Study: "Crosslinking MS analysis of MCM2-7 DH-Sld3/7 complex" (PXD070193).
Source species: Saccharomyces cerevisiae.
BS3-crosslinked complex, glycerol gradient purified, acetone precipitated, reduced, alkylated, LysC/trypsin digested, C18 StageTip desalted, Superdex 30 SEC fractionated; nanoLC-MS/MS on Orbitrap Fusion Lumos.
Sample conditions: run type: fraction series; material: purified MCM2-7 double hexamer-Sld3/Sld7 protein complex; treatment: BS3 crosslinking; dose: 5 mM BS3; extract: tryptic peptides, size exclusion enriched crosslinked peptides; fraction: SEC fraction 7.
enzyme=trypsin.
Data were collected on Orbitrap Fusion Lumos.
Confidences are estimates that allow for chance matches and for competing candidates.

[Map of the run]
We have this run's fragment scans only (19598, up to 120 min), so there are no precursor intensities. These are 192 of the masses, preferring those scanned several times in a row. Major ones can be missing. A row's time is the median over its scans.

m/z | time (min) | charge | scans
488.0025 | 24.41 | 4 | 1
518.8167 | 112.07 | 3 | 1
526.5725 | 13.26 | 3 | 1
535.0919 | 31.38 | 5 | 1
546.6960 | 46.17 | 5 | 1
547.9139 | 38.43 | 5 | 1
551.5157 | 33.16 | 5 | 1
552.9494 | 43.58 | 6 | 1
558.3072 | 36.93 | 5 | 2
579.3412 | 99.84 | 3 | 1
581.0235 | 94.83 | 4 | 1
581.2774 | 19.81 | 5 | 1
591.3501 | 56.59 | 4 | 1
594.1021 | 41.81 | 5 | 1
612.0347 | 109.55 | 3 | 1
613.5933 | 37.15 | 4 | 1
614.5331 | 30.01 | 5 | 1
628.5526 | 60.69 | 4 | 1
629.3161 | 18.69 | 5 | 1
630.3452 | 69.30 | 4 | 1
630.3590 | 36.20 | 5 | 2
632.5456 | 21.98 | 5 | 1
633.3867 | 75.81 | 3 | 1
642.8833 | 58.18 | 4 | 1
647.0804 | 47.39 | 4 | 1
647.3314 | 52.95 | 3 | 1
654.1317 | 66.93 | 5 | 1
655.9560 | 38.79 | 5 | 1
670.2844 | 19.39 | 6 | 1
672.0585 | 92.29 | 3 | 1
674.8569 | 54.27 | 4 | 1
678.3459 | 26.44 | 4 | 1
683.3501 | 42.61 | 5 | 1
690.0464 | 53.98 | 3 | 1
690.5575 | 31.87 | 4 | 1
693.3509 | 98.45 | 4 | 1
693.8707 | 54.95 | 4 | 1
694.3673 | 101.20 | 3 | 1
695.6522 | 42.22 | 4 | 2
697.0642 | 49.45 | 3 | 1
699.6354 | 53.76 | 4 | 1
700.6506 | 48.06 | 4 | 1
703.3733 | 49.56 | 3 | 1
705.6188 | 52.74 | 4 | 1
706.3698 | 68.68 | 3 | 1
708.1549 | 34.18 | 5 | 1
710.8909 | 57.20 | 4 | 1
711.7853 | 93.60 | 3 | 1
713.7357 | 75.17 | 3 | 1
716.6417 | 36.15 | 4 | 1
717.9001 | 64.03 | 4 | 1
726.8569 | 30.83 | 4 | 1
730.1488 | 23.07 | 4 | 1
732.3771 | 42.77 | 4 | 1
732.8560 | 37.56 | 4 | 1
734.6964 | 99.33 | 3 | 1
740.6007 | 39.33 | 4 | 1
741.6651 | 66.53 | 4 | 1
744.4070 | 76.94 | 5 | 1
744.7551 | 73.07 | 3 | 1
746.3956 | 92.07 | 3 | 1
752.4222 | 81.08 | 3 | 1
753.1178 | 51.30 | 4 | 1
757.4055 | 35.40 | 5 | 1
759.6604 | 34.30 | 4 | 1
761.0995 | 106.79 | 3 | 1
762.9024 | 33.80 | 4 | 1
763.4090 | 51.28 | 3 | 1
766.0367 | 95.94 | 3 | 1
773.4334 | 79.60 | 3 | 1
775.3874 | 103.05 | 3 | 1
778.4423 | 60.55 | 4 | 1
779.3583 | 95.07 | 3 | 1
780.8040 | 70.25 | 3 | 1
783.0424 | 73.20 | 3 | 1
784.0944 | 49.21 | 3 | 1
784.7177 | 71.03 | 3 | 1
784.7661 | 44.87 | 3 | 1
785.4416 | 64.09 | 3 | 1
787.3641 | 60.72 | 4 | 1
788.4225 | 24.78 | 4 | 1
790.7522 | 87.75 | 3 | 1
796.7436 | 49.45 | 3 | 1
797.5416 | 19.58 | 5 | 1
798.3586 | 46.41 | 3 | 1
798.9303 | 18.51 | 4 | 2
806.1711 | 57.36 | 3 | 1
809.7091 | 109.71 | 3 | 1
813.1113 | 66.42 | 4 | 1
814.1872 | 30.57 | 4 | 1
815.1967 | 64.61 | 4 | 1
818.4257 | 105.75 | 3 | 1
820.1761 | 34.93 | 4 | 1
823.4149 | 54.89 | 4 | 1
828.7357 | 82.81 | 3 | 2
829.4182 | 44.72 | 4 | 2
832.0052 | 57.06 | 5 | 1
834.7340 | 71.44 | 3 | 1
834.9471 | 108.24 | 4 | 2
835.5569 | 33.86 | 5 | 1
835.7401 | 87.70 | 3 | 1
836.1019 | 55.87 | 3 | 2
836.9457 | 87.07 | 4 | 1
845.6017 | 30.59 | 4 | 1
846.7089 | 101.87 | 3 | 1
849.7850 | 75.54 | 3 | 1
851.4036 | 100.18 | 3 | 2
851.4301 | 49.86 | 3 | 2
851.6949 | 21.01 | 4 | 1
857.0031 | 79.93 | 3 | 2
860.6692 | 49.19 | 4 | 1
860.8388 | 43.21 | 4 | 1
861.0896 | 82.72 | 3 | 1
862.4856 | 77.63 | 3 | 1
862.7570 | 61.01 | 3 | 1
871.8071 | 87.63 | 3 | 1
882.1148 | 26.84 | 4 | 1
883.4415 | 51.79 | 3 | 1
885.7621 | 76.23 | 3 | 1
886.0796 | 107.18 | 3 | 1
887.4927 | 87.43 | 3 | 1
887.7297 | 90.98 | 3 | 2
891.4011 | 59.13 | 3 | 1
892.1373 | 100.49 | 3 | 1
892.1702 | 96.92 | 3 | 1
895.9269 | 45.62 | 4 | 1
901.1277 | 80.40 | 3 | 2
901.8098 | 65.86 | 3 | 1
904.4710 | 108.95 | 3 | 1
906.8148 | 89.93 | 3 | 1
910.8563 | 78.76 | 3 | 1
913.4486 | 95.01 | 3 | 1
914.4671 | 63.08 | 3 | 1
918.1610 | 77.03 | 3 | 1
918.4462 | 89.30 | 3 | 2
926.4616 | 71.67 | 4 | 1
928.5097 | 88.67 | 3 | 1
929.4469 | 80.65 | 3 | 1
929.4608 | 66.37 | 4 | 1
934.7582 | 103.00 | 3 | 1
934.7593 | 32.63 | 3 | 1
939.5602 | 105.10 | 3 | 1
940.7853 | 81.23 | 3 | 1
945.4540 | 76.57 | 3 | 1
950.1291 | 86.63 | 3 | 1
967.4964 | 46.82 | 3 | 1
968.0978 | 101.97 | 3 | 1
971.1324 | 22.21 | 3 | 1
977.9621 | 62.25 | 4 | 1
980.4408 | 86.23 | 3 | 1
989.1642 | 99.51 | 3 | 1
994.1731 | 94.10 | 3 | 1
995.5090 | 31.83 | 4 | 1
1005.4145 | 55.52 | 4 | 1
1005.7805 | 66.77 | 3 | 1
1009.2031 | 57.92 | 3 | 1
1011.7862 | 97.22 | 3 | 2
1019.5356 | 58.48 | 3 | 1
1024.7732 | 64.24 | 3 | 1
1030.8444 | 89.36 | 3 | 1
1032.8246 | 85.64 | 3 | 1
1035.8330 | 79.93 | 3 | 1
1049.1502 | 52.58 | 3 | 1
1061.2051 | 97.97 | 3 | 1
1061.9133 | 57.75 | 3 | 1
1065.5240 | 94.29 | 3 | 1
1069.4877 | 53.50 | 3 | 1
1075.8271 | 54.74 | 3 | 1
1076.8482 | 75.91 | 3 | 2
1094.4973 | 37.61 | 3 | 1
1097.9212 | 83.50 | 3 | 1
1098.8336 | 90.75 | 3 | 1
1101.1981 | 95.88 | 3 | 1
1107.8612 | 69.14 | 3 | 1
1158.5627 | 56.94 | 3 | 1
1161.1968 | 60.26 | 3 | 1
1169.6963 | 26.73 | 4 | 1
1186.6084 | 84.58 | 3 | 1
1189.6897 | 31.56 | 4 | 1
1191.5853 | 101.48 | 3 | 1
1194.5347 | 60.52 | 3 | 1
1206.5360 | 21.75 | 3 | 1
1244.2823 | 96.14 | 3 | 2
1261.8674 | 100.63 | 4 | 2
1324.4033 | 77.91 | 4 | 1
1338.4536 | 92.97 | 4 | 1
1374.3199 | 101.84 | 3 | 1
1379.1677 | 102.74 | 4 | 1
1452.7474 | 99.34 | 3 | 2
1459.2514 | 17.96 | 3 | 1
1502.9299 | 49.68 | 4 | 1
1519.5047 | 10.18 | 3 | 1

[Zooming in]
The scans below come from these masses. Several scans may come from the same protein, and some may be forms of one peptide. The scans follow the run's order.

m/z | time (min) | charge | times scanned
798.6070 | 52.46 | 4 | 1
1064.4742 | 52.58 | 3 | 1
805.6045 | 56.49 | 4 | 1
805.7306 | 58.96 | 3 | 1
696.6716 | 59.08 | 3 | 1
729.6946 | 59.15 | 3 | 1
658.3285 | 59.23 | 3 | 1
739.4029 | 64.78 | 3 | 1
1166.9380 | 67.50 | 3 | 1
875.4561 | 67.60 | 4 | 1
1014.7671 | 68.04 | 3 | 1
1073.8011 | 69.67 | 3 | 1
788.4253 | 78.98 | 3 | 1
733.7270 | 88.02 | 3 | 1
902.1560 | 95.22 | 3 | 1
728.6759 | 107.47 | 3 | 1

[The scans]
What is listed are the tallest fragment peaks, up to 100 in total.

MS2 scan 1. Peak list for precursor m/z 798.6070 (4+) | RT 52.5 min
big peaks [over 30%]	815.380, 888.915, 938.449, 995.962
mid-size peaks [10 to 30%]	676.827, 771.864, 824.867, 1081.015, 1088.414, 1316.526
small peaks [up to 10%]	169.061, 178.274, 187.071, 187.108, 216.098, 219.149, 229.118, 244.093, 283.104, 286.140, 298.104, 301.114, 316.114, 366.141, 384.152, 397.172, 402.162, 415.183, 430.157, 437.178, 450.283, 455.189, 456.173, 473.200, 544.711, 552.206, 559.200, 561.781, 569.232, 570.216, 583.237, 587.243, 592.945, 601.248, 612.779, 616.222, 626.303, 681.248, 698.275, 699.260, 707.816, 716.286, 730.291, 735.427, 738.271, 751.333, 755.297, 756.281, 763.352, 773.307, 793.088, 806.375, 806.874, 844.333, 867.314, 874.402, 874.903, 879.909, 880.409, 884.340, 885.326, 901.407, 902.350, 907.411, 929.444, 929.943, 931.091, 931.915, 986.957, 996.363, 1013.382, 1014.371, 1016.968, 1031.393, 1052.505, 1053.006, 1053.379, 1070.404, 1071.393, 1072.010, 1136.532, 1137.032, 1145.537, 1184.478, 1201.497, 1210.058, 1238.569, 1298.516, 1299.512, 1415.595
Rank 1: EGNTANEGEEGLDVFSW[Trp->Kynurenin]TEEEEREFRK (good, 90%)
Assigned peaks:
m/z 169.061: b2-H2O
m/z 187.071: b2
m/z 216.098: internal NT
m/z 229.118: internal LD
m/z 244.093: internal NE
m/z 283.104: b3-H2O
m/z 286.140: internal GLD
m/z 298.104: internal EGE-H2O
m/z 301.114: b3
m/z 316.114: internal EGE
m/z 384.152: b4-H2O
m/z 402.162: b4
m/z 415.183: internal EGLD
m/z 430.157: internal NEGE
m/z 450.283: y3
m/z 455.189: b5-H2O
m/z 456.173: b5-NH3
m/z 473.200: b5
m/z 561.781: y8(2+)
m/z 569.232: b6-H2O
m/z 570.216: b6-NH3
m/z 587.243: b6
m/z 592.945: y13(3+)
m/z 626.303: y9(2+)
m/z 676.827: y10(2+)
m/z 698.275: b7-H2O
m/z 699.260: b7-NH3
m/z 716.286: b7
m/z 735.427: y5
m/z 755.297: b8-H2O
m/z 756.281: b8-NH3
m/z 763.352: y11-NH3(2+)
m/z 771.864: y11(2+)
m/z 773.307: b8
m/z 806.375: y12-H2O(2+)
m/z 806.874: y12-NH3(2+)
m/z 815.380: y12(2+)
m/z 879.909: y13-H2O(2+)
m/z 880.409: y13-NH3(2+)
m/z 884.340: b9-H2O
m/z 885.326: b9-NH3
m/z 888.915: y13(2+)
m/z 902.350: b9
m/z 929.444: y14-H2O(2+)
m/z 929.943: y14-NH3(2+)
m/z 938.449: y14(2+)
m/z 986.957: y15-H2O(2+)
m/z 995.962: y15(2+)
m/z 1013.382: b10-H2O
m/z 1014.371: b10-NH3
m/z 1031.393: b10
m/z 1052.505: y16(2+)
m/z 1053.006: y16(2+) isotope
m/z 1070.404: b11-H2O
m/z 1071.393: b11-NH3
m/z 1072.010: y17-H2O(2+)
m/z 1081.015: y17(2+)
m/z 1088.414: b11
m/z 1136.532: y18-H2O(2+)
m/z 1137.032: y18-NH3(2+)
m/z 1145.537: y18(2+)
m/z 1184.478: b12-NH3
m/z 1201.497: b12
m/z 1210.058: y19(2+)
m/z 1238.569: y20(2+)
m/z 1298.516: b13-H2O
m/z 1299.512: b13-H2O isotope
m/z 1316.526: b13
m/z 1415.595: b14

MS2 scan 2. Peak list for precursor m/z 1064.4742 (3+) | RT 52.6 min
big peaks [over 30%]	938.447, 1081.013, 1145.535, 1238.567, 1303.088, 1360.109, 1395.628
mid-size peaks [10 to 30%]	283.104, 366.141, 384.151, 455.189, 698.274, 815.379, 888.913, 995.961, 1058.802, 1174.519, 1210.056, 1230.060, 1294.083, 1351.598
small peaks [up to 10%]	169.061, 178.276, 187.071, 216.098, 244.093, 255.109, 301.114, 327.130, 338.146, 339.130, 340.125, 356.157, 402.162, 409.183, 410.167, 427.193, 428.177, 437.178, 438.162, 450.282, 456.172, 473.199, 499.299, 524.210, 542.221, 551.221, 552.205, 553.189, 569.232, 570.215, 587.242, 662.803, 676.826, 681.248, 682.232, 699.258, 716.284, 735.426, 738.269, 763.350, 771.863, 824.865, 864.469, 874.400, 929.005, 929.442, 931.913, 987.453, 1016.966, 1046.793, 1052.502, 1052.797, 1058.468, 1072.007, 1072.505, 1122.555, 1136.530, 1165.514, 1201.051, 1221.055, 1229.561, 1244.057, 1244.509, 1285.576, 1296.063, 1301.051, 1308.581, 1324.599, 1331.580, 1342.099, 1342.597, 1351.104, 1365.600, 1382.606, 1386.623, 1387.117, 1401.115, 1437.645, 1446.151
The same neutral mass as scan 1, at another charge and at about the same time. The peaks in common include that scan's y13(2+), y14(2+), y15(2+), y16(2+), y17(2+), y18(2+), y19(2+) and y20(2+).
Rank 1: EGNTANEGEEGLDVFSW[Trp->Kynurenin]TEEEEREFRK (good, 90%)
Assigned peaks:
m/z 169.061: b2-H2O
m/z 187.071: b2
m/z 216.098: internal NT
m/z 244.093: internal NE
m/z 283.104: b3-H2O
m/z 301.114: b3
m/z 384.151: b4-H2O
m/z 402.162: b4
m/z 450.282: y3
m/z 455.189: b5-H2O
m/z 456.172: b5-NH3
m/z 473.199: b5
m/z 569.232: b6-H2O
m/z 570.215: b6-NH3
m/z 587.242: b6
m/z 676.826: y10(2+)
m/z 698.274: b7-H2O
m/z 699.258: b7-NH3
m/z 716.284: b7
m/z 735.426: y5
m/z 763.350: y11-NH3(2+)
m/z 771.863: y11(2+)
m/z 815.379: y12(2+)
m/z 864.469: y6
m/z 888.913: y13(2+)
m/z 929.442: y14-H2O(2+)
m/z 938.447: y14(2+)
m/z 987.453: y15-NH3(2+)
m/z 995.961: y15(2+)
m/z 1052.502: y16(2+)
m/z 1058.468: p-H2O(3+)
m/z 1058.802: p-NH3(3+)
m/z 1072.007: y17-H2O(2+)
m/z 1072.505: y17-NH3(2+)
m/z 1081.013: y17(2+)
m/z 1122.555: y8
m/z 1136.530: y18-H2O(2+)
m/z 1145.535: y18(2+)
m/z 1201.051: y19-H2O(2+)
m/z 1210.056: y19(2+)
m/z 1229.561: y20-H2O(2+)
m/z 1230.060: y20-NH3(2+)
m/z 1238.567: y20(2+)
m/z 1294.083: y21-H2O(2+)
m/z 1303.088: y21(2+)
m/z 1351.104: y22-H2O(2+)
m/z 1351.598: y22-NH3(2+)
m/z 1360.109: y22(2+)
m/z 1386.623: y23-H2O(2+)
m/z 1387.117: y23-NH3(2+)
m/z 1395.628: y23(2+)
m/z 1437.645: y24-NH3(2+)
m/z 1446.151: y24(2+)

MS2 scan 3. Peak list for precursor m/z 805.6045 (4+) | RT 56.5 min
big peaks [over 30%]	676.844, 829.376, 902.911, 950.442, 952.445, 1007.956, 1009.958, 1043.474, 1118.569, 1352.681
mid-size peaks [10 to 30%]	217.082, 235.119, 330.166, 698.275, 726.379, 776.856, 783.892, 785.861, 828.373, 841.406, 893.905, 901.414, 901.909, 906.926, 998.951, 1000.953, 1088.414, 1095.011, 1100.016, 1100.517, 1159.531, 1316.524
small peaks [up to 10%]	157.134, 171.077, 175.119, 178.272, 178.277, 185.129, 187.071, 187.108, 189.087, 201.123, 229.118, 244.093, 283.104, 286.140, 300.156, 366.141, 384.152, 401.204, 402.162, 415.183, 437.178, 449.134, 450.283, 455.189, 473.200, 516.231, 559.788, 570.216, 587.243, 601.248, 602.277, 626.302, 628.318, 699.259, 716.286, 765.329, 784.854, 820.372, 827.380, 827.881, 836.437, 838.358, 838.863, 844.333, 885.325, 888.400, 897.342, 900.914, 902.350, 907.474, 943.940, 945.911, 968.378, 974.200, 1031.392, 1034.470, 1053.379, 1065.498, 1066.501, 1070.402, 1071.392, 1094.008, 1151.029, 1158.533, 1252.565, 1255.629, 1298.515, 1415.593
Compared with scan 2, the neutral mass is about 27.99 Da heavier. Recurring here: that scan's b2, b4, b5, b6, b7 and y3. Moved by the same mass, divided by the ion's charge: scan 2's y11(2+) to 785.861, y12(2+) to 829.376, y13(2+) to 902.911, y14(2+) to 952.445, y15(2+) to 1009.958.
Rank 1: EGNTANEGEEGLDVFSW[Dioxidation]TEEEEREFRK (good, 85%)
Assigned peaks:
m/z 187.071: b2
m/z 283.104: b3-H2O
m/z 286.140: internal GLD
m/z 300.156: internal EGL
m/z 384.152: b4-H2O
m/z 402.162: b4
m/z 415.183: internal EGLD
m/z 450.283: y3
m/z 455.189: b5-H2O
m/z 473.200: b5
m/z 570.216: b6-NH3
m/z 587.243: b6
m/z 602.277: y13(3+)
m/z 626.302: y9(2+)
m/z 698.275: b7-H2O
m/z 699.259: b7-NH3
m/z 716.286: b7
m/z 776.856: y11-H2O(2+)
m/z 785.861: y11(2+)
m/z 820.372: y12-H2O(2+)
m/z 829.376: y12(2+)
m/z 885.325: b9-NH3
m/z 893.905: y13-H2O(2+)
m/z 902.350: b9
m/z 902.911: y13(2+)
m/z 943.940: y14-NH3(2+)
m/z 952.445: y14(2+)
m/z 1000.953: y15-H2O(2+)
m/z 1009.958: y15(2+)
m/z 1031.392: b10
m/z 1066.501: y16(2+)
m/z 1070.402: b11-H2O
m/z 1071.392: b11-NH3
m/z 1088.414: b11
m/z 1095.011: y17(2+)
m/z 1151.029: y18-NH3(2+)
m/z 1159.531: y18(2+)
m/z 1252.565: y20(2+)
m/z 1298.515: b13-H2O
m/z 1316.524: b13
m/z 1415.593: b14

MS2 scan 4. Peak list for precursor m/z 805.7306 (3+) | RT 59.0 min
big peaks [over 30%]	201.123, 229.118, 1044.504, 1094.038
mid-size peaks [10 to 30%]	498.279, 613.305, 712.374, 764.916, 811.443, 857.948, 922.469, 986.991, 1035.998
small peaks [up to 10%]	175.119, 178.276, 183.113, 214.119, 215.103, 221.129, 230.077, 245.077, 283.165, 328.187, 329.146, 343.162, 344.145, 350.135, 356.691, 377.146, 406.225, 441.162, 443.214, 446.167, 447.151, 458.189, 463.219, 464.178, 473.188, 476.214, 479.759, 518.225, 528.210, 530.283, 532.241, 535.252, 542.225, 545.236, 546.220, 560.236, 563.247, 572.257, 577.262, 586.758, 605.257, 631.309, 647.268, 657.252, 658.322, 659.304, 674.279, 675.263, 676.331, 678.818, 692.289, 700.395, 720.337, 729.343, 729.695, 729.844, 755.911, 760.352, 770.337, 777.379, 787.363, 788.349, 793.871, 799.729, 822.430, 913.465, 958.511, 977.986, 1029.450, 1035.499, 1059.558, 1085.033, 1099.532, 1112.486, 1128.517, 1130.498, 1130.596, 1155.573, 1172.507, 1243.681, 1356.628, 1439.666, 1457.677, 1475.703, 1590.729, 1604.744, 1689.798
Rank 1: DLVDEEADERLATFVVDSHVR (firm, 99%)
Assigned peaks:
m/z 175.119: y1
m/z 201.123: a2
m/z 215.103: internal VD
m/z 229.118: b2
m/z 245.077: internal DE
m/z 328.187: b3
m/z 344.145: internal VDE
m/z 356.691: y6(2+)
m/z 406.225: y7(2+)
m/z 443.214: b4
m/z 473.188: internal VDEE
m/z 479.759: y8(2+)
m/z 498.279: y4
m/z 530.283: y9(2+)
m/z 572.257: b5
m/z 586.758: b10(2+)
m/z 613.305: y5
m/z 678.818: b12(2+)
m/z 700.395: y12(2+)
m/z 712.374: y6
m/z 720.337: b13-H2O(2+)
m/z 729.343: b13(2+)
m/z 729.695: y19(3+)
m/z 729.844: b13(2+) isotope
m/z 755.911: y13-H2O(2+)
m/z 764.916: y13(2+)
m/z 793.871: b14-H2O(2+)
m/z 799.729: p-H2O(3+)
m/z 811.443: y7
m/z 822.430: y14(2+)
m/z 857.948: y15(2+)
m/z 913.465: y16-H2O(2+)
m/z 922.469: y16(2+)
m/z 958.511: y8
m/z 977.986: y17-H2O(2+)
m/z 986.991: y17(2+)
m/z 1035.499: y18-H2O(2+)
m/z 1035.998: y18-NH3(2+)
m/z 1044.504: y18(2+)
m/z 1059.558: y9
m/z 1085.033: y19-H2O(2+)
m/z 1094.038: y19(2+)
m/z 1130.596: y10
m/z 1172.507: b10
m/z 1243.681: y11
m/z 1356.628: b12
m/z 1439.666: b13-H2O
m/z 1457.677: b13
m/z 1604.744: b14

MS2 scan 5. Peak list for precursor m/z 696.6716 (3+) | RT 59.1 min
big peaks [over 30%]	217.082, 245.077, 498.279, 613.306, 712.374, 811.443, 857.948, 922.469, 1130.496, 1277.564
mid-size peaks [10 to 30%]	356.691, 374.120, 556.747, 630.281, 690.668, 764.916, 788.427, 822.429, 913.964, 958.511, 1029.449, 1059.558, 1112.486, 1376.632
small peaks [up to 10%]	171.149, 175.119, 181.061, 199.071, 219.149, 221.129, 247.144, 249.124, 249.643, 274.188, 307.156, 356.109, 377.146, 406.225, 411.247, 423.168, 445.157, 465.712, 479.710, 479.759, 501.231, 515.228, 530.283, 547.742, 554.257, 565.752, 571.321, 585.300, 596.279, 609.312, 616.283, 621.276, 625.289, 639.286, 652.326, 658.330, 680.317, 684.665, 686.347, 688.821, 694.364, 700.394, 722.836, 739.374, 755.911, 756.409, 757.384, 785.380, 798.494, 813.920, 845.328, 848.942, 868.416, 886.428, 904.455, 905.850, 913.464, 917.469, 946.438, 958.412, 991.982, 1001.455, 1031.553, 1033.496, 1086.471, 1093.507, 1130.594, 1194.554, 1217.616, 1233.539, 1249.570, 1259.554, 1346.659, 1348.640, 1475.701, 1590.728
Relative to scan 4, this peptide measures about 327.18 Da lighter. Shared peaks include scan 4's y9, y9(2+), y10, y12(2+), y13(2+), y14(2+), y15(2+) and y16(2+). Moved by the same mass, divided by the ion's charge: that scan's b5 to 245.077 (b2 here), b10 to 845.328 (b7 here), b10(2+) to 423.168 (b7(2+) here), b12 to 1029.449 (b9 here), b12(2+) to 515.228 (b9(2+) here).
Rank 1: DEEADERLATFVVDSHVR (firm, 99%)
Assigned peaks:
m/z 175.119: y1
m/z 217.082: a2
m/z 219.149: internal FV-CO
m/z 221.129: internal TF-CO
m/z 245.077: b2
m/z 247.144: internal FV
m/z 249.124: internal TF
m/z 249.643: y4(2+)
m/z 274.188: y2
m/z 307.156: y5(2+)
m/z 356.109: b3-H2O
m/z 356.691: y6(2+)
m/z 374.120: b3
m/z 406.225: y7(2+)
m/z 411.247: y3
m/z 423.168: b7(2+)
m/z 445.157: b4
m/z 479.710: b8(2+)
m/z 479.759: y8(2+)
m/z 498.279: y4
m/z 515.228: b9(2+)
m/z 530.283: y9(2+)
m/z 556.747: b10-H2O(2+)
m/z 565.752: b10(2+)
m/z 596.279: y5-NH3
m/z 613.306: y5
m/z 630.281: b11-H2O(2+)
m/z 639.286: b11(2+)
m/z 658.330: y17(3+)
m/z 688.821: b12(2+)
m/z 690.668: p-H2O(3+)
m/z 694.364: y6-H2O
m/z 700.394: y12(2+)
m/z 712.374: y6
m/z 755.911: y13-H2O(2+)
m/z 756.409: y13-NH3(2+)
m/z 764.916: y13(2+)
m/z 811.443: y7
m/z 813.920: y14-NH3(2+)
m/z 822.429: y14(2+)
m/z 845.328: b7
m/z 848.942: y15-H2O(2+)
m/z 857.948: y15(2+)
m/z 913.464: y16-H2O(2+)
m/z 913.964: y16-NH3(2+)
m/z 922.469: y16(2+)
m/z 958.412: b8
m/z 958.511: y8
m/z 1001.455: a9
m/z 1029.449: b9
m/z 1059.558: y9
m/z 1112.486: b10-H2O
m/z 1130.496: b10
m/z 1130.594: y10
m/z 1249.570: a11
m/z 1259.554: b11-H2O
m/z 1277.564: b11
m/z 1348.640: a12
m/z 1376.632: b12
m/z 1475.701: b13
m/z 1590.728: b14

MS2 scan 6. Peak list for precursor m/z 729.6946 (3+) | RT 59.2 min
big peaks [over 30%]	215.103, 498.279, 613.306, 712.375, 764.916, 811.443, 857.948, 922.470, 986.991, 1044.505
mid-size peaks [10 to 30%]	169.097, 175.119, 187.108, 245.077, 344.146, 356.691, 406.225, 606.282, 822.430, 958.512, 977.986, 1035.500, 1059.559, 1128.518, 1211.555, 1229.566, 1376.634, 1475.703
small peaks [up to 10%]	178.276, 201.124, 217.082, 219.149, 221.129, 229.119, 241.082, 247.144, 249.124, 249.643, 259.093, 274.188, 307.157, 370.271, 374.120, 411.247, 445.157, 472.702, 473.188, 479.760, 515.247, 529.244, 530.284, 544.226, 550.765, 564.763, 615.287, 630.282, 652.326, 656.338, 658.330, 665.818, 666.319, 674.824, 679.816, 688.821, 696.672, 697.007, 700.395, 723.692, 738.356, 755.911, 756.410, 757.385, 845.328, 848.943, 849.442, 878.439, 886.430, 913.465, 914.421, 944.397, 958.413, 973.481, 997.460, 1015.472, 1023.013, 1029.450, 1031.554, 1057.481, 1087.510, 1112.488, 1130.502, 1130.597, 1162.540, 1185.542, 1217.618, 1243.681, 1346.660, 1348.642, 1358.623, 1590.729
Relative to scan 5, the neutral mass is about 99.07 Da heavier. The peaks in common include that scan's y9(2+), y10, y12(2+), y13(2+), y14(2+), y15(2+), y16(2+) and y17(3+). Moved by the same mass, divided by the ion's charge: scan 5's b2 to 344.146 (b3 here), b3 to 473.188 (b4 here), b4 to 544.226 (b5 here), b7 to 944.397 (b8 here), b7(2+) to 472.702 (b8(2+) here).
Rank 1: VDEEADERLATFVVDSHVR (firm, 99%)
Assigned peaks:
m/z 175.119: y1
m/z 187.108: a2
m/z 215.103: b2
m/z 217.082: internal DE-CO
m/z 219.149: internal FV-CO
m/z 221.129: internal TF-CO
m/z 241.082: internal EE-H2O
m/z 245.077: internal DE
m/z 247.144: internal FV
m/z 249.124: internal TF
m/z 249.643: y4(2+)
m/z 259.093: internal EE
m/z 274.188: y2
m/z 307.157: y5(2+)
m/z 344.146: b3
m/z 356.691: y6(2+)
m/z 374.120: internal DEE
m/z 406.225: y7(2+)
m/z 411.247: y3
m/z 445.157: internal DEEA
m/z 472.702: b8(2+)
m/z 473.188: b4
m/z 479.760: y8(2+)
m/z 498.279: y4
m/z 529.244: b9(2+)
m/z 530.284: y9(2+)
m/z 544.226: b5
m/z 564.763: b10(2+)
m/z 606.282: b11-H2O(2+)
m/z 613.306: y5
m/z 615.287: b11(2+)
m/z 658.330: y17(3+)
m/z 679.816: b12-H2O(2+)
m/z 688.821: b12(2+)
m/z 696.672: y18(3+)
m/z 697.007: y18(3+) isotope
m/z 700.395: y12(2+)
m/z 712.375: y6
m/z 723.692: p-H2O(3+)
m/z 738.356: b13(2+)
m/z 755.911: y13-H2O(2+)
m/z 756.410: y13-NH3(2+)
m/z 764.916: y13(2+)
m/z 811.443: y7
m/z 822.430: y14(2+)
m/z 848.943: y15-H2O(2+)
m/z 849.442: y15-NH3(2+)
m/z 857.948: y15(2+)
m/z 913.465: y16-H2O(2+)
m/z 922.470: y16(2+)
m/z 944.397: b8
m/z 958.512: y8
m/z 977.986: y17-H2O(2+)
m/z 986.991: y17(2+)
m/z 1035.500: y18-H2O(2+)
m/z 1044.505: y18(2+)
m/z 1057.481: b9
m/z 1059.559: y9
m/z 1128.518: b10
m/z 1130.597: y10
m/z 1211.555: b11-H2O
m/z 1229.566: b11
m/z 1243.681: y11
m/z 1348.642: a12
m/z 1358.623: b12-H2O
m/z 1376.634: b12
m/z 1475.703: b13

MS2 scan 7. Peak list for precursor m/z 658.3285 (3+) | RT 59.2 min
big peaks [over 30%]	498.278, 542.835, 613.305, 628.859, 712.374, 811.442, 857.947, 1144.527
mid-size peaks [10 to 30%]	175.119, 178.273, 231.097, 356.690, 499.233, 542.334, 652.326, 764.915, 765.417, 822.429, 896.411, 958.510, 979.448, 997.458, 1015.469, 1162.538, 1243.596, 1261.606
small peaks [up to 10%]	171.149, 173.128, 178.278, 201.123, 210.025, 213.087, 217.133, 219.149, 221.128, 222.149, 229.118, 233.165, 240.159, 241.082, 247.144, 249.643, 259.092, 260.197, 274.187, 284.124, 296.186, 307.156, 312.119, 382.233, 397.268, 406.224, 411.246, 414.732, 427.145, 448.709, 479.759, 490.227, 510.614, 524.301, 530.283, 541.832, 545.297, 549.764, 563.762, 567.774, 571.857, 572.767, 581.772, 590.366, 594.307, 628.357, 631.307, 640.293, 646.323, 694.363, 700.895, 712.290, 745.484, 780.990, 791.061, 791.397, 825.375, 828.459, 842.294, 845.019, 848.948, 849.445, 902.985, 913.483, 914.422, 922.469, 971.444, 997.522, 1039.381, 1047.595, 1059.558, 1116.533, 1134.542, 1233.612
Relative to scan 5, this peptide measures about 115.03 Da lighter. Recurring here: that scan's y8, y8(2+), y9, y9(2+), y13(2+), y14(2+), y15(2+) and y16(2+). Shifted by that mass, divided by the ion's charge: scan 5's b3 to 259.092 (b2 here), b9 to 914.422 (b8 here), b10 to 1015.469 (b9 here), b11 to 1162.538 (b10 here), b11(2+) to 581.772 (b10(2+) here).
Rank 1: EEADERLATFVVDSHVR (firm, 99%)
Assigned peaks:
m/z 175.119: y1
m/z 219.149: internal FV-CO
m/z 231.097: a2
m/z 241.082: b2-H2O
m/z 247.144: internal FV
m/z 249.643: y4(2+)
m/z 259.092: b2
m/z 274.187: y2
m/z 307.156: y5(2+)
m/z 312.119: b3-H2O
m/z 356.690: y6(2+)
m/z 406.224: y7(2+)
m/z 411.246: y3
m/z 427.145: b4-H2O
m/z 448.709: b8-H2O(2+)
m/z 479.759: y8(2+)
m/z 498.278: y4
m/z 499.233: b9-H2O(2+)
m/z 530.283: y9(2+)
m/z 572.767: b10-H2O(2+)
m/z 581.772: b10(2+)
m/z 613.305: y5
m/z 631.307: b11(2+)
m/z 652.326: p-H2O(3+)
m/z 694.363: y6-H2O
m/z 712.290: b6-H2O
m/z 712.374: y6
m/z 764.915: y13(2+)
m/z 765.417: y13(2+) isotope
m/z 811.442: y7
m/z 822.429: y14(2+)
m/z 825.375: b7-H2O
m/z 848.948: y15-H2O(2+)
m/z 849.445: y15-H2O(2+) isotope
m/z 857.947: y15(2+)
m/z 896.411: b8-H2O
m/z 914.422: b8
m/z 922.469: y16(2+)
m/z 958.510: y8
m/z 997.458: b9-H2O
m/z 1015.469: b9
m/z 1059.558: y9
m/z 1134.542: a10
m/z 1144.527: b10-H2O
m/z 1162.538: b10
m/z 1233.612: a11
m/z 1243.596: b11-H2O
m/z 1261.606: b11

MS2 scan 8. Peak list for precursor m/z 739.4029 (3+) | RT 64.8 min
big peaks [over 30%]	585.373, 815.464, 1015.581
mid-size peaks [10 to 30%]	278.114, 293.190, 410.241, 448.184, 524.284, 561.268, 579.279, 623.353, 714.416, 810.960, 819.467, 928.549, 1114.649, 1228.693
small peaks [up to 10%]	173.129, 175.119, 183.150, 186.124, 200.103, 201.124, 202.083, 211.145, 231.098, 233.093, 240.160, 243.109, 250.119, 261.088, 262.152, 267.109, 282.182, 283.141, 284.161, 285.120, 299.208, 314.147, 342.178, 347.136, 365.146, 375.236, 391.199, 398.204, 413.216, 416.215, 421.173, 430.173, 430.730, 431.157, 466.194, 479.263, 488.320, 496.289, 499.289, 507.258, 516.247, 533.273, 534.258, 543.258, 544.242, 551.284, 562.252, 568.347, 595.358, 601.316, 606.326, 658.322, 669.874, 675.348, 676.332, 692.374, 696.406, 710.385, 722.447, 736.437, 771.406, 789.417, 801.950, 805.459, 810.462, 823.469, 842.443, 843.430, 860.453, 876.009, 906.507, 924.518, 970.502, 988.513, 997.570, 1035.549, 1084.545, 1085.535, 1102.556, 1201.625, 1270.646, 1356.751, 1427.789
Rank 1: YNSTLPLAQNVSLTEPILSR (firm, 99%)
Assigned peaks:
m/z 173.129: internal SL-CO
m/z 175.119: y1
m/z 183.150: internal LP-CO
m/z 200.103: internal AQ
m/z 201.124: internal SL
m/z 202.083: internal NS
m/z 211.145: internal LP
m/z 231.098: internal TE
m/z 243.109: internal QN
m/z 250.119: a2
m/z 261.088: b2-NH3
m/z 262.152: y2
m/z 278.114: b2
m/z 282.182: internal PLA
m/z 293.190: y5(2+)
m/z 314.147: internal AQN
m/z 342.178: internal QNV
m/z 347.136: b3-H2O
m/z 365.146: b3
m/z 375.236: y3
m/z 410.241: internal PLAQ
m/z 413.216: internal AQNV
m/z 416.215: internal NSTL
m/z 448.184: b4-H2O
m/z 466.194: b4
m/z 488.320: y4
m/z 499.289: y9-H2O(2+)
m/z 524.284: internal PLAQN
m/z 551.284: a5
m/z 561.268: b5-H2O
m/z 562.252: b5-NH3
m/z 568.347: y5-NH3
m/z 579.279: b5
m/z 585.373: y5
m/z 623.353: internal PLAQNV
m/z 658.322: b6-H2O
m/z 669.874: y12-H2O(2+)
m/z 676.332: b6
m/z 696.406: y6-H2O
m/z 714.416: y6
m/z 771.406: b7-H2O
m/z 789.417: b7
m/z 810.462: y15-H2O(2+)
m/z 810.960: y15-NH3(2+)
m/z 815.464: y7
m/z 819.467: y15(2+)
m/z 842.443: b8-H2O
m/z 843.430: b8-NH3
m/z 860.453: b8
m/z 876.009: y16(2+)
m/z 928.549: y8
m/z 970.502: b9-H2O
m/z 988.513: b9
m/z 997.570: y9-H2O
m/z 1015.581: y9
m/z 1084.545: b10-H2O
m/z 1085.535: b10-NH3
m/z 1102.556: b10
m/z 1114.649: y10
m/z 1201.625: b11
m/z 1228.693: y11
m/z 1270.646: b12-H2O
m/z 1356.751: y12
m/z 1427.789: y13

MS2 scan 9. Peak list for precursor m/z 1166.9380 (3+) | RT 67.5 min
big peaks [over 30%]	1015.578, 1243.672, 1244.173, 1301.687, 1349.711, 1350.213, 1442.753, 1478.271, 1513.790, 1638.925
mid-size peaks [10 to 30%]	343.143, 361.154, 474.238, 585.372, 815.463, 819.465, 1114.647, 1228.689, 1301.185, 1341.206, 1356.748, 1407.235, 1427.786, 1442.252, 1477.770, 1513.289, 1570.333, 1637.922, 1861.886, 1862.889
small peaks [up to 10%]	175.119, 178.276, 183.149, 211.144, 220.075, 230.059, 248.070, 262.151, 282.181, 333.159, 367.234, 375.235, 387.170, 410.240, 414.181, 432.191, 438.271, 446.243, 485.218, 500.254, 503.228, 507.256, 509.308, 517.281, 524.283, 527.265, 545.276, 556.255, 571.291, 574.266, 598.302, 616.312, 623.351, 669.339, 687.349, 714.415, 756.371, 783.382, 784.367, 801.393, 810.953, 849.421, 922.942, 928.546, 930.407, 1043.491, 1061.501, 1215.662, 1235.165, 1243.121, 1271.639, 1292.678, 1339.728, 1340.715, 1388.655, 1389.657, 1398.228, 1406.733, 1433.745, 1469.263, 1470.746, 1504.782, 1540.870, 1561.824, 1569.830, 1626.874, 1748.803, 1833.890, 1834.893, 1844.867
Relative to scan 8, the neutral mass is about 1282.61 Da heavier. Shared peaks include scan 8's y7, y8, y9, y10, y11, y12, y13 and y15(2+). Shifted by that mass: scan 8's b4 to 1748.803 (b17 here), b5 to 1861.886 (b18 here).
Rank 1: C[Carbamidomethyl]SIIAAANPN[Deamidated]GGRYNSTLPLAQNVSLTEPILSR (fair, 80%); C[Carbamidomethyl]SIIAAANPNGGRYN[Deamidated]STLPLAQNVSLTEPILSR (speculative, 15%)
The peaks do not settle the modification site.
Assigned peaks for the first candidate:
m/z 175.119: y1
m/z 183.149: internal LP-CO
m/z 211.144: internal LP
m/z 220.075: a2
m/z 230.059: b2-H2O
m/z 248.070: b2
m/z 262.151: y2
m/z 282.181: internal PLA
m/z 333.159: a3
m/z 343.143: b3-H2O
m/z 361.154: b3
m/z 375.235: y3
m/z 410.240: internal PLAQ
m/z 446.243: a4
m/z 474.238: b4
m/z 517.281: a5
m/z 524.283: internal PLAQN
m/z 527.265: b5-H2O
m/z 545.276: b5
m/z 585.372: y5
m/z 598.302: b6-H2O
m/z 616.312: b6
m/z 623.351: internal PLAQNV
m/z 669.339: b7-H2O
m/z 687.349: b7
m/z 714.415: y6
m/z 783.382: b8-H2O
m/z 784.367: b8-NH3
m/z 801.393: b8
m/z 810.953: y15-NH3(2+)
m/z 815.463: y7
m/z 819.465: y15(2+)
m/z 922.942: b18-NH3(2+)
m/z 928.546: y8
m/z 1015.578: y9
m/z 1114.647: y10
m/z 1228.689: y11
m/z 1235.165: y23-NH3(2+)
m/z 1243.672: y23(2+)
m/z 1244.173: y23(2+) isotope
m/z 1292.678: y24-NH3(2+)
m/z 1301.185: y24(2+)
m/z 1301.687: y24(2+) isotope
m/z 1339.728: y12-NH3
m/z 1340.715: y25-H2O(2+)
m/z 1341.206: y25-NH3(2+)
m/z 1349.711: y25(2+)
m/z 1350.213: y25(2+) isotope
m/z 1356.748: y12
m/z 1398.228: y26-NH3(2+)
m/z 1406.733: y26(2+)
m/z 1427.786: y13
m/z 1433.745: y27-NH3(2+)
m/z 1442.252: y27(2+)
m/z 1442.753: y27(2+) isotope
m/z 1469.263: y28-NH3(2+)
m/z 1477.770: y28(2+)
m/z 1504.782: y29-NH3(2+)
m/z 1513.289: y29(2+)
m/z 1513.790: y29(2+) isotope
m/z 1540.870: y14
m/z 1569.830: y30(2+)
m/z 1637.922: y15
m/z 1638.925: y15 isotope
m/z 1748.803: b17
m/z 1833.890: a18
m/z 1834.893: a18 isotope
m/z 1844.867: b18-NH3
m/z 1861.886: b18
m/z 1862.889: b18 isotope

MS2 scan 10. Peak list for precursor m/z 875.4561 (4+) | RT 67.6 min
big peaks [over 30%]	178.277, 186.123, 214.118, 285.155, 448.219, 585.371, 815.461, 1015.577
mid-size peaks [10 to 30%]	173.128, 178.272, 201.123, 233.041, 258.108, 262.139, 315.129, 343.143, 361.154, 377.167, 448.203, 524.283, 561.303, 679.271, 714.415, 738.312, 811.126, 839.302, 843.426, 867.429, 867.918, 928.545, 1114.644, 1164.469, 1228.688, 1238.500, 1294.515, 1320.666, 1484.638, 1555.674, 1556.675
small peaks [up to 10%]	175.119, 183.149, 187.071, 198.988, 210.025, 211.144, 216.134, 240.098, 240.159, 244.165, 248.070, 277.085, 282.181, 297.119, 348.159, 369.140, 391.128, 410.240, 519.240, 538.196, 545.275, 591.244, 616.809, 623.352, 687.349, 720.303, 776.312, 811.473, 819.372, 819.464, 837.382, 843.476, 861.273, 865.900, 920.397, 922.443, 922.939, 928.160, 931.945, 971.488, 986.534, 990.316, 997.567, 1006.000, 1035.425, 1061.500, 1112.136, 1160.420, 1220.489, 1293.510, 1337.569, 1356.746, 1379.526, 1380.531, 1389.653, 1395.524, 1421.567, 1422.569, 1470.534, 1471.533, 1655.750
Relative to scan 8, this peptide measures about 1282.61 Da heavier. Recurring here: that scan's y6, y7, y8, y9, y10, y11, y12 and y15(2+).
Rank 1: C[Carbamidomethyl]SIIAAANPN[Deamidated]GGRYNSTLPLAQNVSLTEPILSR (tentative, 60%); C[Carbamidomethyl]SIIAAANPNGGRYN[Deamidated]STLPLAQNVSLTEPILSR (speculative, 15%); C[Carbamidomethyl]SIIAAAN[Deamidated]PNGGRYNSTLPLAQNVSLTEPILSR (speculative, 15%)
Assigned peaks for the first candidate:
m/z 175.119: y1
m/z 214.118: internal AAA
m/z 248.070: b2
m/z 282.181: internal PLA
m/z 343.143: b3-H2O
m/z 361.154: b3
m/z 410.240: internal PLAQ
m/z 524.283: internal PLAQN
m/z 545.275: b5
m/z 585.371: y5
m/z 623.352: internal PLAQNV
m/z 687.349: b7
m/z 714.415: y6
m/z 815.461: y7
m/z 819.464: y15(2+)
m/z 865.900: b17-H2O(2+)
m/z 922.443: b18-H2O(2+)
m/z 922.939: b18-NH3(2+)
m/z 928.545: y8
m/z 997.567: y9-H2O
m/z 1015.577: y9
m/z 1114.644: y10
m/z 1228.688: y11
m/z 1356.746: y12

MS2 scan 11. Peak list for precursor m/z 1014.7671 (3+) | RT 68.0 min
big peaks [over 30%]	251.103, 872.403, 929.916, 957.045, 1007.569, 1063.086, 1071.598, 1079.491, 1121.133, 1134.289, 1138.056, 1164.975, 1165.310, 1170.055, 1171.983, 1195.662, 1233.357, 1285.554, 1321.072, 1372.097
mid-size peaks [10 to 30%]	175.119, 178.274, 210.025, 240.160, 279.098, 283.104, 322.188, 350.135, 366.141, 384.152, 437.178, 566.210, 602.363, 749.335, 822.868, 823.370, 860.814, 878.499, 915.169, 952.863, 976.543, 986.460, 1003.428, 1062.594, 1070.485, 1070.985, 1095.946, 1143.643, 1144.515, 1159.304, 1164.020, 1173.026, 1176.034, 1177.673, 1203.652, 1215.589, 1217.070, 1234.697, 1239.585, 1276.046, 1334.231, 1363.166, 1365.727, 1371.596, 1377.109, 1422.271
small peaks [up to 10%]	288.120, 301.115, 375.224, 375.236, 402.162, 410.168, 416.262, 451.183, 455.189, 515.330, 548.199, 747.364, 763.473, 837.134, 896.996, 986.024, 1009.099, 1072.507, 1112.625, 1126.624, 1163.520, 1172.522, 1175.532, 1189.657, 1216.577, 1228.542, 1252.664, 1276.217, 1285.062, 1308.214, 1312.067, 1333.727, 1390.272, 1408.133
Rank 1: EGNTAN[Ammonia-loss]EGEEGLDVFSWTEEEEREFR (speculative, 30%)
Assigned peaks:
m/z 175.119: y1
m/z 283.104: b3-H2O
m/z 301.115: b3
m/z 322.188: y2
m/z 384.152: b4-H2O
m/z 402.162: b4
m/z 455.189: b5-H2O
m/z 749.335: y11(2+)
m/z 822.868: y12(2+)
m/z 823.370: y12(2+) isotope
m/z 872.403: y13(2+)
m/z 929.916: y14(2+)
m/z 986.460: y15(2+)
m/z 1009.099: p-NH3(3+)
m/z 1070.485: y17-H2O(2+)
m/z 1070.985: y17-NH3(2+)
m/z 1079.491: y17(2+)
m/z 1163.520: y19-H2O(2+)
m/z 1164.020: y19-NH3(2+)
m/z 1172.522: y19(2+)
m/z 1173.026: y19(2+) isotope
m/z 1285.554: y21(2+)
m/z 1312.067: y22-H2O(2+)
m/z 1321.072: y22(2+)
m/z 1371.596: y23(2+)
m/z 1372.097: y23(2+) isotope

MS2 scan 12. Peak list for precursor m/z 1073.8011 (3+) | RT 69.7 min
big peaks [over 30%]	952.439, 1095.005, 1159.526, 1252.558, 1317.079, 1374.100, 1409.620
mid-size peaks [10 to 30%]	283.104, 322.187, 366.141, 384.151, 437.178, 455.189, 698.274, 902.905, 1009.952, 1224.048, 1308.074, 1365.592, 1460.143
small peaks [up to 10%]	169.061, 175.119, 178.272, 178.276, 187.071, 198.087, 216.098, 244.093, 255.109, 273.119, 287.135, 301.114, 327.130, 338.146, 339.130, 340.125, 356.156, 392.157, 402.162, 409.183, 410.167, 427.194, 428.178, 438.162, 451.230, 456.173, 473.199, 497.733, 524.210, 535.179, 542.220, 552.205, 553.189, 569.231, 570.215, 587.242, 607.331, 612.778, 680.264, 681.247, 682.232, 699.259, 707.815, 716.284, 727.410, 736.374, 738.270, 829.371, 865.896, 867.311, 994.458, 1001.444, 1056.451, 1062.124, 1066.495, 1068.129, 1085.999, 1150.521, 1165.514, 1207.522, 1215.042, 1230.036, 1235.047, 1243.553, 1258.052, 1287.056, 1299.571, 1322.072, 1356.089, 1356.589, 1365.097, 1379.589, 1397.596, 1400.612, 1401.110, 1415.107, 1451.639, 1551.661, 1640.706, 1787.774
Same neutral mass as scan 3, in a different charge state, but 13 min later. The peaks in common include that scan's y12(2+), y13(2+), y14(2+), y15(2+), y16(2+), y17(2+), y18(2+) and y20(2+).
Rank 1: EGNTANEGEEGLDVFSW[Dioxidation]TEEEEREFRK (fair, 75%)
Assigned peaks:
m/z 169.061: b2-H2O
m/z 187.071: b2
m/z 198.087: internal NT-H2O
m/z 216.098: internal NT
m/z 244.093: internal NE
m/z 273.119: a3
m/z 283.104: b3-H2O
m/z 287.135: internal NTA
m/z 301.114: b3
m/z 384.151: b4-H2O
m/z 402.162: b4
m/z 455.189: b5-H2O
m/z 456.173: b5-NH3
m/z 473.199: b5
m/z 569.231: b6-H2O
m/z 570.215: b6-NH3
m/z 587.242: b6
m/z 698.274: b7-H2O
m/z 699.259: b7-NH3
m/z 716.284: b7
m/z 829.371: y12(2+)
m/z 902.905: y13(2+)
m/z 952.439: y14(2+)
m/z 1001.444: y15-NH3(2+)
m/z 1009.952: y15(2+)
m/z 1066.495: y16(2+)
m/z 1068.129: p-NH3(3+)
m/z 1085.999: y17-H2O(2+)
m/z 1095.005: y17(2+)
m/z 1150.521: y18-H2O(2+)
m/z 1159.526: y18(2+)
m/z 1215.042: y19-H2O(2+)
m/z 1224.048: y19(2+)
m/z 1243.553: y20-H2O(2+)
m/z 1252.558: y20(2+)
m/z 1308.074: y21-H2O(2+)
m/z 1317.079: y21(2+)
m/z 1365.097: y22-H2O(2+)
m/z 1365.592: y22-NH3(2+)
m/z 1374.100: y22(2+)
m/z 1400.612: y23-H2O(2+)
m/z 1401.110: y23-NH3(2+)
m/z 1409.620: y23(2+)
m/z 1451.639: y24-NH3(2+)
m/z 1460.143: y24(2+)
m/z 1640.706: y12-NH3
m/z 1787.774: y13-NH3

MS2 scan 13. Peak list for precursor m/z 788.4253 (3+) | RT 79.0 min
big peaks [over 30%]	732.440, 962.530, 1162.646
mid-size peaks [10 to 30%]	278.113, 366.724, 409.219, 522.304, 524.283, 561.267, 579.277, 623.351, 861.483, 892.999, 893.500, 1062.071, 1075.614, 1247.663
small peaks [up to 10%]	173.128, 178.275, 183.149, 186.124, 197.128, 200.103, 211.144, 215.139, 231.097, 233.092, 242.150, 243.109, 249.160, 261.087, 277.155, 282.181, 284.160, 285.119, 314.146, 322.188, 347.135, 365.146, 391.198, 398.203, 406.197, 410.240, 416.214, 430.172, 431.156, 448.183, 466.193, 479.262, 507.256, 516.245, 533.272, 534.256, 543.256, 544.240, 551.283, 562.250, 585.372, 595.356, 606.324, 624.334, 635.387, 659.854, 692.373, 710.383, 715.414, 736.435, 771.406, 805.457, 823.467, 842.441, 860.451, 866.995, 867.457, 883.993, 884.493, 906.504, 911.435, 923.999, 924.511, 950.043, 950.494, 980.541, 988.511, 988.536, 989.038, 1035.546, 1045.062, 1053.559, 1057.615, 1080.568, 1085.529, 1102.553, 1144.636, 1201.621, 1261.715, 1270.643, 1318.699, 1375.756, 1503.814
Compared with scan 8, this peptide measures about 147.07 Da heavier. The peaks in common include scan 8's b2, b3, b4, b5, b8, b9, b10 and b11. Moved by the same mass: scan 8's y1 to 322.188 (y2 here), y2 to 409.219 (y3 here), y3 to 522.304 (y4 here), y4 to 635.387 (y5 here), y5 to 732.440 (y6 here).
Rank 1: YNSTLPLAQNVSLTEPILSRF (firm, 99%)
Assigned peaks:
m/z 183.149: internal LP-CO
m/z 197.128: internal TL-H2O
m/z 200.103: internal AQ
m/z 211.144: internal LP
m/z 215.139: internal TL
m/z 231.097: internal TE
m/z 243.109: internal QN
m/z 261.087: b2-NH3
m/z 278.113: b2
m/z 282.181: internal PLA
m/z 314.146: internal AQN
m/z 322.188: y2
m/z 347.135: b3-H2O
m/z 365.146: b3
m/z 366.724: y6(2+)
m/z 409.219: y3
m/z 410.240: internal PLAQ
m/z 416.214: internal NSTL
m/z 448.183: b4-H2O
m/z 466.193: b4
m/z 522.304: y4
m/z 524.283: internal PLAQN
m/z 551.283: a5
m/z 561.267: b5-H2O
m/z 562.250: b5-NH3
m/z 579.277: b5
m/z 623.351: internal PLAQNV
m/z 635.387: y5
m/z 715.414: y6-NH3
m/z 732.440: y6
m/z 771.406: b7-H2O
m/z 842.441: b8-H2O
m/z 860.451: b8
m/z 861.483: y7
m/z 883.993: y16-H2O(2+)
m/z 884.493: y16-NH3(2+)
m/z 892.999: y16(2+)
m/z 893.500: y16(2+) isotope
m/z 962.530: y8
m/z 988.511: b9
m/z 1075.614: y9
m/z 1085.529: b10-NH3
m/z 1102.553: b10
m/z 1144.636: y10-H2O
m/z 1162.646: y10
m/z 1201.621: b11
m/z 1261.715: y11
m/z 1270.643: b12-H2O
m/z 1375.756: y12
m/z 1503.814: y13

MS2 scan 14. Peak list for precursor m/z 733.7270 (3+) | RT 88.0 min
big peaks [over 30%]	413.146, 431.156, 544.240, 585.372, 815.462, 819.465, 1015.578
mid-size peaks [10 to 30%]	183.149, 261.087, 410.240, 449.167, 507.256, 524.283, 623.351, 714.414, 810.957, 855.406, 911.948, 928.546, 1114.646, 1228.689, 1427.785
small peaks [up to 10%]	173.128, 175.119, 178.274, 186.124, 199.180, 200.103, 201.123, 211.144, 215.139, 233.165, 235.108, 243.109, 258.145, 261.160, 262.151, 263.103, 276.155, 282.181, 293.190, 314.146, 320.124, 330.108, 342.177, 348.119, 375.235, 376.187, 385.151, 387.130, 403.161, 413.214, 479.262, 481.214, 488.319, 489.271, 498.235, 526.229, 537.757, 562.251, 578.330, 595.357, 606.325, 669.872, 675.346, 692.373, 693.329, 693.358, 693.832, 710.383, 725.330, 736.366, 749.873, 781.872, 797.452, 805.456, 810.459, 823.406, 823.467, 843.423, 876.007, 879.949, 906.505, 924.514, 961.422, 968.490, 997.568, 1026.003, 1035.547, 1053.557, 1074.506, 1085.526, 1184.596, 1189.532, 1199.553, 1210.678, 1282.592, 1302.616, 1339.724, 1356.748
Compared with scan 8, the neutral mass is about 17.03 Da lighter. Shared peaks include that scan's y8, y9, y10, y11, y12, y13, y15(2+) and y16(2+). Shifted by that mass: scan 8's b2 to 261.087, b3 to 348.119, b4 to 449.167, b5 to 562.251, b8 to 843.423.
Rank 1: YN[Ammonia-loss]STLPLAQNVSLTEPILSR (fair, 75%)
Assigned peaks:
m/z 173.128: internal SL-CO
m/z 175.119: y1
m/z 183.149: internal LP-CO
m/z 200.103: internal AQ
m/z 201.123: internal SL
m/z 211.144: internal LP
m/z 215.139: internal TL
m/z 243.109: internal QN
m/z 261.087: b2
m/z 262.151: y2
m/z 282.181: internal PLA
m/z 293.190: y5(2+)
m/z 314.146: internal AQN
m/z 320.124: a3
m/z 330.108: b3-H2O
m/z 342.177: internal QNV
m/z 348.119: b3
m/z 375.235: y3
m/z 410.240: internal PLAQ
m/z 413.214: internal AQNV
m/z 431.156: b4-H2O
m/z 449.167: b4
m/z 488.319: y4
m/z 524.283: internal PLAQN
m/z 544.240: b5-H2O
m/z 562.251: b5
m/z 585.372: y5
m/z 623.351: internal PLAQNV
m/z 669.872: y12-H2O(2+)
m/z 714.414: y6
m/z 797.452: y7-H2O
m/z 810.459: y15-H2O(2+)
m/z 810.957: y15-NH3(2+)
m/z 815.462: y7
m/z 819.465: y15(2+)
m/z 843.423: b8
m/z 876.007: y16(2+)
m/z 928.546: y8
m/z 997.568: y9-H2O
m/z 1015.578: y9
m/z 1085.526: b10
m/z 1114.646: y10
m/z 1184.596: b11
m/z 1210.678: y11-H2O
m/z 1228.689: y11
m/z 1339.724: y12-NH3
m/z 1356.748: y12
m/z 1427.785: y13

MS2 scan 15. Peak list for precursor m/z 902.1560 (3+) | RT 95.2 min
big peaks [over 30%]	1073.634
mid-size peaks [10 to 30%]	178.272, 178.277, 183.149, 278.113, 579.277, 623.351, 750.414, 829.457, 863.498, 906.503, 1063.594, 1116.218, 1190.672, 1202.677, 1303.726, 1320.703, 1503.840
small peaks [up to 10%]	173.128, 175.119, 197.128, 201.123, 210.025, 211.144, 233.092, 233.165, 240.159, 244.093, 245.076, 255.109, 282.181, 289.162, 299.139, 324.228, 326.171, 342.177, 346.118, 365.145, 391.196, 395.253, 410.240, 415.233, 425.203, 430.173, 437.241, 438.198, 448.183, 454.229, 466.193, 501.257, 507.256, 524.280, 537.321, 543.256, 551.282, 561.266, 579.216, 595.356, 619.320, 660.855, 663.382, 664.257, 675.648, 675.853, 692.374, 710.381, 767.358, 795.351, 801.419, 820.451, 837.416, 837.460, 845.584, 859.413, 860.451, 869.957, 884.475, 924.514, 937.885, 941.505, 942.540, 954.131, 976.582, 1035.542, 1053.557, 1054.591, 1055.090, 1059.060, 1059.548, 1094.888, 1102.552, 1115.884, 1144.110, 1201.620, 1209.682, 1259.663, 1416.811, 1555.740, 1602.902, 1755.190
Relative to scan 13, this peptide measures about 341.19 Da heavier. Recurring here: scan 13's b2, b3, b4, b5, b8, b10 and b11. Moved by the same mass: scan 13's y2 to 663.382 (y5 here), y3 to 750.414 (y6 here), y4 to 863.498 (y7 here), y5 to 976.582 (y8 here), y6 to 1073.634 (y9 here).
Rank 1: YNSTLPLAQNVSLTEPILSRFDIL (firm, 99%)
Assigned peaks:
m/z 173.128: internal SL-CO
m/z 183.149: internal LP-CO
m/z 201.123: internal SL
m/z 211.144: internal LP
m/z 278.113: b2
m/z 282.181: internal PLA
m/z 324.228: internal LPL
m/z 342.177: internal QNV
m/z 365.145: b3
m/z 410.240: internal PLAQ
m/z 438.198: a4
m/z 448.183: b4-H2O
m/z 466.193: b4
m/z 524.280: internal PLAQN
m/z 537.321: y9(2+)
m/z 551.282: a5
m/z 561.266: b5-H2O
m/z 579.277: b5
m/z 623.351: internal PLAQNV
m/z 663.382: y5
m/z 750.414: y6
m/z 860.451: b8
m/z 863.498: y7
m/z 976.582: y8
m/z 1054.591: y19-H2O(2+)
m/z 1055.090: y19-NH3(2+)
m/z 1063.594: y19(2+)
m/z 1073.634: y9
m/z 1102.552: b10
m/z 1201.620: b11
m/z 1202.677: y10
m/z 1303.726: y11
m/z 1416.811: y12
m/z 1503.840: y13
m/z 1602.902: y14

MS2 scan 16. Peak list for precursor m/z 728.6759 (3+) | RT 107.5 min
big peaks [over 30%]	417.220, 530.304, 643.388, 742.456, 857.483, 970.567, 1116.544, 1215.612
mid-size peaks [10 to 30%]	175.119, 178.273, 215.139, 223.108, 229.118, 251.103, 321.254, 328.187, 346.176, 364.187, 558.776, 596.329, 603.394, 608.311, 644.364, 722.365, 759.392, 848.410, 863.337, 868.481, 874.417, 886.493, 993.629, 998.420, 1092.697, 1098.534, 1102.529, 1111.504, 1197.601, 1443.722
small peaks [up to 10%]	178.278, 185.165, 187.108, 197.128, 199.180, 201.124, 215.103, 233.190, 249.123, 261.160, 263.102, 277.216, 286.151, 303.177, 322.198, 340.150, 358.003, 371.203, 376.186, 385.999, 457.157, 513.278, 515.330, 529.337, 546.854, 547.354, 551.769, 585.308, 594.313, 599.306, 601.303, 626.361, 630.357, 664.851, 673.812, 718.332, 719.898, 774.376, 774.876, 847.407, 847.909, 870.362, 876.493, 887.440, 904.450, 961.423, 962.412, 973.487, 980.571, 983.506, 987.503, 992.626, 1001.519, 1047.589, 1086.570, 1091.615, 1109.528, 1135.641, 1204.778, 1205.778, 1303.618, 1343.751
Rank 1: FDILC[Trioxidation]VVRDLVDEEADER (speculative, 35%)
Assigned peaks:
m/z 175.119: y1
m/z 263.102: b2
m/z 286.151: y2-H2O
m/z 376.186: b3
m/z 673.812: y11(2+)
m/z 774.376: b13-H2O(2+)
m/z 774.876: b13-H2O(2+) isotope
m/z 863.337: y7
m/z 874.417: b15-H2O(2+)
m/z 962.412: y8
m/z 1109.528: b9

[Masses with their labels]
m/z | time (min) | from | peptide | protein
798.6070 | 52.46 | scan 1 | EGNTANEGEEGLDVFSW[Trp->Kynurenin]TEEEEREFRK | MCM2
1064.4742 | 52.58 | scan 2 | EGNTANEGEEGLDVFSW[Trp->Kynurenin]TEEEEREFRK | MCM2
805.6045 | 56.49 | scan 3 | EGNTANEGEEGLDVFSW[Dioxidation]TEEEEREFRK | MCM2
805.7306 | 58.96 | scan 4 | DLVDEEADERLATFVVDSHVR | MCM2
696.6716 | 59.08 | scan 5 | DEEADERLATFVVDSHVR | MCM2
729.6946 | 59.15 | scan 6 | VDEEADERLATFVVDSHVR | MCM2
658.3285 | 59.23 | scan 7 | EEADERLATFVVDSHVR | MCM2
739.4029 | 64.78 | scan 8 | YNSTLPLAQNVSLTEPILSR | MCM2
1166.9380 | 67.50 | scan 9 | C[Carbamidomethyl]SIIAAANPN[Deamidated]GGRYNSTLPLAQNVSLTEPILSR (site uncertain) | MCM2
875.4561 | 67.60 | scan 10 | C[Carbamidomethyl]SIIAAANPN[Deamidated]GGRYNSTLPLAQNVSLTEPILSR (uncertain) | MCM2
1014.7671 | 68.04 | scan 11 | EGNTAN[Ammonia-loss]EGEEGLDVFSWTEEEEREFR (only a guess) | MCM2, if the peptide is right
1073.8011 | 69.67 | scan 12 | EGNTANEGEEGLDVFSW[Dioxidation]TEEEEREFRK (uncertain) | MCM2, if the peptide is right
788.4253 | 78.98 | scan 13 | YNSTLPLAQNVSLTEPILSRF | MCM2
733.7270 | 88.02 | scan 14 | YN[Ammonia-loss]STLPLAQNVSLTEPILSR (uncertain) | MCM2, if the peptide is right
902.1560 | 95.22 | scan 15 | YNSTLPLAQNVSLTEPILSRFDIL | MCM2
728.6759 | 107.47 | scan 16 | FDILC[Trioxidation]VVRDLVDEEADER (only a guess) | MCM2, if the peptide is right

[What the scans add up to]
- Scans 1, 2, 3, 4, 5, 6, 7, 8, 9, 10, 13 and 15: 9 peptides of DNA replication licensing factor MCM2 (MCM2, P29469). These scans cover residues 460-486, 644-680 and 685-705 of its 868 residues. Scans 11, 12, 14 and 16 may belong here too.